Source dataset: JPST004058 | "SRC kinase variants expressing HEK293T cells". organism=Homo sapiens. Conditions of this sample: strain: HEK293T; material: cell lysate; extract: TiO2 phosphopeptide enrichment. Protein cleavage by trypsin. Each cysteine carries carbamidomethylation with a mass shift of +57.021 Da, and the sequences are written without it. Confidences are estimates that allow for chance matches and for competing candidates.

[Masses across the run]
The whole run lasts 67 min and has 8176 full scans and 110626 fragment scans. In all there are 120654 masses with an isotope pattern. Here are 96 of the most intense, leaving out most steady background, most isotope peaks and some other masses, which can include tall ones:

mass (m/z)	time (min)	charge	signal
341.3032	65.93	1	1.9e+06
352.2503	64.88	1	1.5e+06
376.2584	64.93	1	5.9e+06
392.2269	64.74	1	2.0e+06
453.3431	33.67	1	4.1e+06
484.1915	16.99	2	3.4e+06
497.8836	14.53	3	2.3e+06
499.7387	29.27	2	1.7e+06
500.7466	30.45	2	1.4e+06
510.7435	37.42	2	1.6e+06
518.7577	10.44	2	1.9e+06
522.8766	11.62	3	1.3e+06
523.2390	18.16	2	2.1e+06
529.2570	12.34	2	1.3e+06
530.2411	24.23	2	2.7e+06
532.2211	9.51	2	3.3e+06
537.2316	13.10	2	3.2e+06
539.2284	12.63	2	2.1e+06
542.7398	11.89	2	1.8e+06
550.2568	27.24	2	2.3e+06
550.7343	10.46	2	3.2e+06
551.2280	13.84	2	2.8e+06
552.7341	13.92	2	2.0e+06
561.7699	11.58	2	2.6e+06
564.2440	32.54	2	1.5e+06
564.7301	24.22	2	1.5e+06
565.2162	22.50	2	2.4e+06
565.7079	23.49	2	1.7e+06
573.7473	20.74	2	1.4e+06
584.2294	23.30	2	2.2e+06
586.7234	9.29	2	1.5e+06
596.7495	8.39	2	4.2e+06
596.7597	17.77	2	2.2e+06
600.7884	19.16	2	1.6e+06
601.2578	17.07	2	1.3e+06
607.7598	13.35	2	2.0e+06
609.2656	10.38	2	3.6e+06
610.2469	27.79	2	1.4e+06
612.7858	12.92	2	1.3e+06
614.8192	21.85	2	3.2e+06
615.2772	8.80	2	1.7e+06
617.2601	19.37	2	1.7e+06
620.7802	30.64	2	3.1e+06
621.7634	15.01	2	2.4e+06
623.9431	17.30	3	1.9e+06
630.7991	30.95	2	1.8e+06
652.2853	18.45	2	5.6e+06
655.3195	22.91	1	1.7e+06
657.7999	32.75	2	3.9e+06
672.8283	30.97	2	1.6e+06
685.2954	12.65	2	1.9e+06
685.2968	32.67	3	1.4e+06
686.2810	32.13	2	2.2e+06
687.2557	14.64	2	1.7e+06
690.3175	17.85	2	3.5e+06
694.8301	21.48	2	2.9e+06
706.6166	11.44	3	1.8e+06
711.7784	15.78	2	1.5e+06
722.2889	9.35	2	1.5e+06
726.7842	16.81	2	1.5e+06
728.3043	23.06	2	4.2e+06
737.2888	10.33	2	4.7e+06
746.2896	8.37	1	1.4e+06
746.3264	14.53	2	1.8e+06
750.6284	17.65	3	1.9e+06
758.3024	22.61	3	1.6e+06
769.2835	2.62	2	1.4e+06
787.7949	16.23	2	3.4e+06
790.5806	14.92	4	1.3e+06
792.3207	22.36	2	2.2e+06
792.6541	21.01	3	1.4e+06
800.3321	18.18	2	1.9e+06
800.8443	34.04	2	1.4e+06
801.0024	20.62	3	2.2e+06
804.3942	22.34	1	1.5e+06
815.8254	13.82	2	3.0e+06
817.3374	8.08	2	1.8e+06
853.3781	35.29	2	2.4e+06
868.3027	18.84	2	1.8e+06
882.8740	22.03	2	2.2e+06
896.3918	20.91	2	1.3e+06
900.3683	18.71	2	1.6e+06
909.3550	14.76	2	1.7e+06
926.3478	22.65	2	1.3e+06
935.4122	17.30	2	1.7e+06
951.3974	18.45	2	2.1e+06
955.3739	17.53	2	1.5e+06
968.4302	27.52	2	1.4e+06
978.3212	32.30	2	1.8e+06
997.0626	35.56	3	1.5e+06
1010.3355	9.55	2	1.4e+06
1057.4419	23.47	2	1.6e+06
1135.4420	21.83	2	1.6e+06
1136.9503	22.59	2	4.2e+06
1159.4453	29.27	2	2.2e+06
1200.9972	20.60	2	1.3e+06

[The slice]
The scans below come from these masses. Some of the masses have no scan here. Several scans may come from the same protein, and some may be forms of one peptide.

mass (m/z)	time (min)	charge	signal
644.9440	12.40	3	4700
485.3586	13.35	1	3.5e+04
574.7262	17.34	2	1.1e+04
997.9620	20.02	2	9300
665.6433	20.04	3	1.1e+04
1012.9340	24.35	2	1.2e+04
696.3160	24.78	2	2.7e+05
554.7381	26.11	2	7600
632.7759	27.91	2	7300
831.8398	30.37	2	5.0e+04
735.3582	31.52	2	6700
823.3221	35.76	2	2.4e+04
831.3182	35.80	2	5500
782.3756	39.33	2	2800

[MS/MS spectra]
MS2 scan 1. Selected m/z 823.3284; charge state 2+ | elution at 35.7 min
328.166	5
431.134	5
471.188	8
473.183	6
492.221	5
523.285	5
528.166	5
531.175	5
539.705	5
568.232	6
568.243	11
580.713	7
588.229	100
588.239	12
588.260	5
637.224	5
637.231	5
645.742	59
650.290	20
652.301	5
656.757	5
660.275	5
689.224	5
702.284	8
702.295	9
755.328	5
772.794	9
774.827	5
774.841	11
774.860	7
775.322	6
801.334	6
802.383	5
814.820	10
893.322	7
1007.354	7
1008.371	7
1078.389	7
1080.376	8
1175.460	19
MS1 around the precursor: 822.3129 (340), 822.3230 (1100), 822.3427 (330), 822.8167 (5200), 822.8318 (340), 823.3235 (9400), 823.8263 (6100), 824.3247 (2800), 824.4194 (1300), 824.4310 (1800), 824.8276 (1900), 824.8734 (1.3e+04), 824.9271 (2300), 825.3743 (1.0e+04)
Ions assigned:
492.22: y4
650.29: y6
893.32: y7
1007.35: y8
1078.39: y9
539.71: y9^2+
1175.46: y10
588.23: y10^2+
645.74: y11^2+
702.28: y12^2+
471.19: b4
568.24: b5
637.23: y11-NH3^2+
328.17: a3
Sequence: (-17.03)-QMLDPANY(+79.97)GTGMER
Confidence: high
Runners-up: n/a
Protein: Proliferation marker protein Ki-67 (MKI67, P46013)

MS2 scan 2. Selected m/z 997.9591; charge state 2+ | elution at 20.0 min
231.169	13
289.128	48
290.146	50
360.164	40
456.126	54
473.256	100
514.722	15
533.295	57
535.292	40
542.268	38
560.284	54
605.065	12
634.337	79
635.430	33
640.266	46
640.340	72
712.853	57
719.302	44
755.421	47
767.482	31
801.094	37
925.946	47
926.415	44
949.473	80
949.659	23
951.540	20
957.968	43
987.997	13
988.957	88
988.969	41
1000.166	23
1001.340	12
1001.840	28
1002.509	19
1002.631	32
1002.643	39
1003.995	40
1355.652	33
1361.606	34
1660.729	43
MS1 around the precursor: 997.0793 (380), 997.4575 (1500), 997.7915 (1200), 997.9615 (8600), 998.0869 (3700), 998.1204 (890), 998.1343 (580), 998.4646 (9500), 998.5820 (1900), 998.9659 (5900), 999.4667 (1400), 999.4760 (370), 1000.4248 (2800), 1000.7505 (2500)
Ions assigned:
533.30: y5
634.34: y6
1355.65: y13
473.26: b4
1361.61: b12
1660.73: b15
712.85: y14-H3PO4^2+
542.27: b5-H3PO4
719.30: b6-H2O
988.96: parent-H2O^2+
Sequence: IACKS(+79.97)PPPESVDTPTSTK
Confidence: fairly high
Runners-up: IACKSPPPES(+79.97)VDTPTSTK (very low)
Protein: Proliferation marker protein Ki-67 (MKI67, P46013)

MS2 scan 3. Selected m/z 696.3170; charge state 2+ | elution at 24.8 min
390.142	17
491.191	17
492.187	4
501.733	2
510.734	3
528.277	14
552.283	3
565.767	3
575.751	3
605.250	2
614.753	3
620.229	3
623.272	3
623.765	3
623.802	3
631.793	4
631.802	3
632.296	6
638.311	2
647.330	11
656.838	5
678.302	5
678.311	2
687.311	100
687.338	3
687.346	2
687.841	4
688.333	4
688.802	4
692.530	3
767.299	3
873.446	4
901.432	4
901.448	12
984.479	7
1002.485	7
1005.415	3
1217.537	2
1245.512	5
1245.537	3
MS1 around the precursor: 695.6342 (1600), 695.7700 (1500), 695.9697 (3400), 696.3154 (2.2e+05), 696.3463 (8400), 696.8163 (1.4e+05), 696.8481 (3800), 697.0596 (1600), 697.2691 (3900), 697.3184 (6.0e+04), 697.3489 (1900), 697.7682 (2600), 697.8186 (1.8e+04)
Ions assigned:
390.14: y2
491.19: y3
620.23: y4
767.30: y5
510.73: y7^2+
631.79: y9^2+
528.28: b4
901.45: b7
1002.49: b8
1245.51: b9
623.27: b9^2+
501.73: y7-H2O^2+
1245.54: y9-NH3
984.48: b8-H2O
614.75: b9-NH3^2+
873.45: a7
647.33: parent-H3PO4^2+
687.31: parent-H2O^2+
632.30: y9^2+ iso1
Sequence: EIERPFETY(+79.97)K
Confidence: high
Runners-up: n/a
Protein: Proliferation marker protein Ki-67 (MKI67, P46013)

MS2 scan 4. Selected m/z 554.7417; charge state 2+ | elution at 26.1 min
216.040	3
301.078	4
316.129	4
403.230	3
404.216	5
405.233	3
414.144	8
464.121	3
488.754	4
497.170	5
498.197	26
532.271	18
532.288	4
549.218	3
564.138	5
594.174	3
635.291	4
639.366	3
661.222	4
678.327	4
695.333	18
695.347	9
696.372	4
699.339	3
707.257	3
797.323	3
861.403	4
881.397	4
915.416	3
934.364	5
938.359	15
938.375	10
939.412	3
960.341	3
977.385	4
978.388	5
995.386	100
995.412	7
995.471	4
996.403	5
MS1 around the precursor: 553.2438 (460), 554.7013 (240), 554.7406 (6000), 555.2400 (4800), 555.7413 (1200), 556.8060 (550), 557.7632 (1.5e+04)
Ions assigned:
403.23: y3
532.27: y4
695.33: y5
938.36: y6
995.39: y7
498.20: y7^2+
414.14: b3
934.36: b7
977.39: y7-H2O
464.12: internal-GY(+79.97)Y
Sequence: IGY(+79.97)YEIDR
Confidence: high
Runners-up: n/a
Protein: Serine/threonine-protein kinase SIK3 (SIK3, Q9Y2K2)

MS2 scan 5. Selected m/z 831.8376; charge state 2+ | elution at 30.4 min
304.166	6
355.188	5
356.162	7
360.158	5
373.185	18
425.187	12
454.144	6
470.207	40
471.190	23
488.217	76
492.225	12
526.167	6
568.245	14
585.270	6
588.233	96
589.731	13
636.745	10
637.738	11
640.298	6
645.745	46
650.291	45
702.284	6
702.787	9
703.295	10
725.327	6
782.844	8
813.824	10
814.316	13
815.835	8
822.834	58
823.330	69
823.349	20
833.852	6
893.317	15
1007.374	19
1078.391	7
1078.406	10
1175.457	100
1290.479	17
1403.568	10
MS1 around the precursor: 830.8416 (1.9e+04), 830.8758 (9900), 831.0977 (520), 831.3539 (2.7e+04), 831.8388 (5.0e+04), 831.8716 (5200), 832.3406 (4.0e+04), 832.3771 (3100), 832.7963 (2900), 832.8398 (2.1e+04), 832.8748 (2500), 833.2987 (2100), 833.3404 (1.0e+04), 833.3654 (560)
Compared with scan 1, the neutral mass is about 17.02 Da heavier. Shared peaks include that scan's y6, y7, y8, y9, y10, y10^2+, y11^2+ and y12^2+. Shifted by that mass: scan 1's b4 to 488.22, b5 to 585.27.
Ions assigned:
304.17: y2
492.23: y4
650.29: y6
893.32: y7
1007.37: y8
1078.41: y9
1175.46: y10
588.23: y10^2+
1290.48: y11
645.75: y11^2+
1403.57: y12
702.28: y12^2+
373.19: b3
488.22: b4
585.27: b5
636.75: y11-H2O^2+
356.16: b3-NH3
470.21: b4-H2O
471.19: b4-NH3
568.25: b5-NH3
782.84: parent-H3PO4^2+
822.83: parent-H2O^2+
823.33: parent-NH3^2+
360.16: internal-MLD
526.17: internal-PANY(+79.97)
702.79: y12^2+ iso1
703.30: y12^2+ iso2
Sequence: QMLDPANY(+79.97)GTGMER
Confidence: high
Runners-up: n/a
Protein: Proliferation marker protein Ki-67 (MKI67, P46013)

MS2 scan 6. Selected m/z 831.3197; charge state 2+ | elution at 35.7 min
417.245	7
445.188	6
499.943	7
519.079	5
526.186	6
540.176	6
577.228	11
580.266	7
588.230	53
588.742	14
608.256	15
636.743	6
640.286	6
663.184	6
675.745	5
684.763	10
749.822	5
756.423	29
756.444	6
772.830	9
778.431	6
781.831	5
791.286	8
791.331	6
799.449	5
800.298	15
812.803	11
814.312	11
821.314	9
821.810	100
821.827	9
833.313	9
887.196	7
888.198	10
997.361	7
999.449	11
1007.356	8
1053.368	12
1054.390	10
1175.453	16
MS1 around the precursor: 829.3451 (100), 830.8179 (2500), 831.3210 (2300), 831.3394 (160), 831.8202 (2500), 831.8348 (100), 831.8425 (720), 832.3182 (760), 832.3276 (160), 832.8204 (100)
Relative to scan 1, this peptide measures about 15.98 Da heavier. Recurring here: scan 1's y8, y10 and y10^2+.
Ions assigned:
1007.36: y8
1175.45: y10
588.23: y10^2+
636.74: y11-H2O^2+
Sequence: (-17.03)-QM(+15.99)LDPANY(+79.97)GTGMER
Confidence: low
Runners-up: n/a
Protein: Proliferation marker protein Ki-67 (MKI67, P46013), if the peptide is right

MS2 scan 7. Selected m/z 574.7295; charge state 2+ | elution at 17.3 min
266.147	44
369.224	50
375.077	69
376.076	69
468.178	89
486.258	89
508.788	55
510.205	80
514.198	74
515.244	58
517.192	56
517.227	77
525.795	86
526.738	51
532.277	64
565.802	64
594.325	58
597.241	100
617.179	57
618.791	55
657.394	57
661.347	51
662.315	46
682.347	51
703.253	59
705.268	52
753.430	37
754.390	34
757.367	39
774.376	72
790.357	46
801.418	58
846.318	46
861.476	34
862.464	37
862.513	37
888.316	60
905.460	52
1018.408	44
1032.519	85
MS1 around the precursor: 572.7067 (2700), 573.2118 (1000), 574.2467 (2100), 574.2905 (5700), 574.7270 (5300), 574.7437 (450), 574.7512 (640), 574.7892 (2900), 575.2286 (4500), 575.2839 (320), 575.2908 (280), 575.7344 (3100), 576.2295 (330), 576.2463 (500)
Ions assigned:
532.28: y4
774.38: y7
375.08: b2
617.18: b5
515.24: y4-NH3
Sequence: MY(+79.97)GGQIDER
Confidence: fairly high
Runners-up: n/a
Protein: Serine/threonine-protein kinase SIK3 (SIK3, Q9Y2K2)

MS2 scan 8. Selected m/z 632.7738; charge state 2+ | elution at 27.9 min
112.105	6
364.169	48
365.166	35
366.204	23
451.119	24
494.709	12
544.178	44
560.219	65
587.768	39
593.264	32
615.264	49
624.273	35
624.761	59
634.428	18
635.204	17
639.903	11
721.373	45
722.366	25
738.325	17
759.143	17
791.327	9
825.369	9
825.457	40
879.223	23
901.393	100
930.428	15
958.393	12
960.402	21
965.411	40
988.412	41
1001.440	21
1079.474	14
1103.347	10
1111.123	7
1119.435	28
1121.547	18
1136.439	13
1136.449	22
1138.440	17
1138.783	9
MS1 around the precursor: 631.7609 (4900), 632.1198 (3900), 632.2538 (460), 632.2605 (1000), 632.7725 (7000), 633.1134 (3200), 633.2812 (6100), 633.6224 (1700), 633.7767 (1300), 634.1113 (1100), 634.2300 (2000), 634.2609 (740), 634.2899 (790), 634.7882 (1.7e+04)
Ions assigned:
364.17: y3
721.37: y6
1136.45: y9
544.18: b4
901.39: b7
958.39: b8
1119.44: y9-NH3
560.22: y9-NH3^2+
624.27: parent-NH3^2+
Sequence: KGDY(+79.97)PLFGCK
Confidence: fairly high
Runners-up: n/a
Protein: mRNA cap guanine-N(7) methyltransferase (RNMT, O43148)

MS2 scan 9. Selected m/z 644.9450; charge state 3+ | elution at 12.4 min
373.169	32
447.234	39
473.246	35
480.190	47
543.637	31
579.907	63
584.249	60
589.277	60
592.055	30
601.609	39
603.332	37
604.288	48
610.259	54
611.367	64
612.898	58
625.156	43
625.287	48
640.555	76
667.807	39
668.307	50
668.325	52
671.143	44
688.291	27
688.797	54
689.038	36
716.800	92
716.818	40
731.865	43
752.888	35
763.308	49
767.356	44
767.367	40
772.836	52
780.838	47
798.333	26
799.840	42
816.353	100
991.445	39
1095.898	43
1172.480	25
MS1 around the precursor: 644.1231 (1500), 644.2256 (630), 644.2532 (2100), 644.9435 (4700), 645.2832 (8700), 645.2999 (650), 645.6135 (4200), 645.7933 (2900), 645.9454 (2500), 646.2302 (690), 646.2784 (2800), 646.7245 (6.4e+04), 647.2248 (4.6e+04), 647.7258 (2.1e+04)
Ions assigned:
688.29: y12^2+
716.80: y13^2+
780.84: y14^2+
816.35: y15^2+
373.17: b4
667.81: y13-H3PO4^2+
767.36: y15-H3PO4^2+
668.31: y13-H3PO4^2+ iso1
Sequence: DSVAQGTTNVHS(+79.97)SEHAGR
Confidence: very low
Runners-up: DSVAQGTTNVHSS(+79.97)EHAGR (very low); DSVAQGT(+79.97)TNVHSSEHAGR (very low); DSVAQGTT(+79.97)NVHSSEHAGR (very low)
Protein: Proliferation marker protein Ki-67 (MKI67, P46013), if the peptide is right

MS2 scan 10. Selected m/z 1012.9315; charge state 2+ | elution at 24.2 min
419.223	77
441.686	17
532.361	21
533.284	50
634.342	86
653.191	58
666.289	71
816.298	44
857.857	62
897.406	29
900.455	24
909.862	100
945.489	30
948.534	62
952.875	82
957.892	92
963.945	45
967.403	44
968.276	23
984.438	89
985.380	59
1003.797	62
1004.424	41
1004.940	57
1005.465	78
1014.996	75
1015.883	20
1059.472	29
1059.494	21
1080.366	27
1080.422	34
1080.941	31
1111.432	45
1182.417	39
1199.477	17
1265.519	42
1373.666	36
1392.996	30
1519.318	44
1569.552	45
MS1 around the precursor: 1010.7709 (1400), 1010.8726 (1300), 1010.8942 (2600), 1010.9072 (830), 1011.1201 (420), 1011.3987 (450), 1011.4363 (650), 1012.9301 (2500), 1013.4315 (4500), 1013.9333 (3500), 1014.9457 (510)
Ions assigned:
533.28: y5
634.34: y6
945.49: y9
653.19: b5
1080.37: b9
963.95: parent-H3PO4^2+
1004.42: parent-NH3^2+
Sequence: IPCDS(+79.97)PQSDPVDTPTSTK
Confidence: low
Runners-up: IPCDSPQS(+79.97)DPVDTPTSTK (very low)
Protein: Proliferation marker protein Ki-67 (MKI67, P46013), if the peptide is right

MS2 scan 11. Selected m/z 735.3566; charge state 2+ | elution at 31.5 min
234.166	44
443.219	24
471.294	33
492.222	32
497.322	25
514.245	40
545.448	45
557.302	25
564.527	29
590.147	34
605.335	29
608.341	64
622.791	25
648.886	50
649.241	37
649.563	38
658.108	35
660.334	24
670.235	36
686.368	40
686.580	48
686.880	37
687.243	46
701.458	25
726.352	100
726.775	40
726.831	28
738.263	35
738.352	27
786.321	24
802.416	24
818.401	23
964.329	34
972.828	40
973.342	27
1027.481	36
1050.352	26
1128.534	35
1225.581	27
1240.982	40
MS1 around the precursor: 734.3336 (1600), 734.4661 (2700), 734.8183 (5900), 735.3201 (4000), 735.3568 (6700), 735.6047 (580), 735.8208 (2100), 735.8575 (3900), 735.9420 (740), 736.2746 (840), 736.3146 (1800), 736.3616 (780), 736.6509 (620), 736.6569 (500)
Ions assigned:
471.29: y4
1027.48: y8
514.25: y8^2+
1128.53: y9
443.22: b4
818.40: b7
686.37: parent-H3PO4^2+
726.35: parent-H2O^2+
726.83: parent-NH3^2+
Sequence: NINTFVET(+79.97)PVQK
Confidence: fairly high
Runners-up: n/a
Protein: Proliferation marker protein Ki-67 (MKI67, P46013)

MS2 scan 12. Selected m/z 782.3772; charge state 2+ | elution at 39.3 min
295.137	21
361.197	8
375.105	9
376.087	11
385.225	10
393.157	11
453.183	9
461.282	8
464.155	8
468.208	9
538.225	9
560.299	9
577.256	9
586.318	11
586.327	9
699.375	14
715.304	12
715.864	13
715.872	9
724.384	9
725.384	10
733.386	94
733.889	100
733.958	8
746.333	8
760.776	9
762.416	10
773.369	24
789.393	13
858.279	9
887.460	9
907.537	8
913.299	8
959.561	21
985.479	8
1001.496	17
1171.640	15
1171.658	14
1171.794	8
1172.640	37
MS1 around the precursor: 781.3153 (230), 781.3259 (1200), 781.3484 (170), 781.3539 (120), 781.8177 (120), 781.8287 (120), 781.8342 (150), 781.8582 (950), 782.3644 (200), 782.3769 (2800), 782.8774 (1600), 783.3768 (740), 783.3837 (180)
Ions assigned:
959.56: y9
1171.64: y11
586.32: y11^2+
295.14: b3-H3PO4
375.11: b3-H2O
376.09: b3-NH3
733.39: parent-H3PO4^2+
773.37: parent-H2O^2+
733.89: parent-H3PO4^2+ iso1
Sequence: S(+79.97)PQPDPVGTPTIFK
Confidence: low
Runners-up: n/a
Protein: Proliferation marker protein Ki-67 (MKI67, P46013), if the peptide is right

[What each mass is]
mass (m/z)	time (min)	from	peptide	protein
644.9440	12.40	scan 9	DSVAQGTTNVHS(+79.97)SEHAGR (only a guess)	MKI67, if the peptide is right
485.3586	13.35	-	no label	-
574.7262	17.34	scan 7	MY(+79.97)GGQIDER	SIK3
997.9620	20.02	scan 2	IACKS(+79.97)PPPESVDTPTSTK (site uncertain)	MKI67
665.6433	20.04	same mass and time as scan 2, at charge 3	IACKS(+79.97)PPPESVDTPTSTK (site uncertain)	MKI67
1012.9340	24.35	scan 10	IPCDS(+79.97)PQSDPVDTPTSTK (only a guess)	MKI67, if the peptide is right
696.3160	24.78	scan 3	EIERPFETY(+79.97)K	MKI67
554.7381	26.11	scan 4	IGY(+79.97)YEIDR	SIK3
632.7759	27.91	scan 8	KGDY(+79.97)PLFGCK	RNMT
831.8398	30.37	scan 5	QMLDPANY(+79.97)GTGMER	MKI67
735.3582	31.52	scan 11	NINTFVET(+79.97)PVQK	MKI67
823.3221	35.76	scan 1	(-17.03)-QMLDPANY(+79.97)GTGMER	MKI67
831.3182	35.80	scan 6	(-17.03)-QM(+15.99)LDPANY(+79.97)GTGMER (uncertain)	MKI67, if the peptide is right
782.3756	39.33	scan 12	S(+79.97)PQPDPVGTPTIFK (uncertain)	MKI67, if the peptide is right

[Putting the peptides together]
- Scans 1, 2, 3, 5 and 11: 4 peptides of Proliferation marker protein Ki-67 (MKI67, P46013). These scans cover residues 924-933, 1127-1144, 2048-2061 and 2399-2410 of its 3256 residues. Scans 6, 9, 10 and 12 may belong here too.
- Scans 4 and 7: 2 peptides of Serine/threonine-protein kinase SIK3 (SIK3, Q9Y2K2). These scans cover residues 63-70 and 661-669 of its 1321 residues.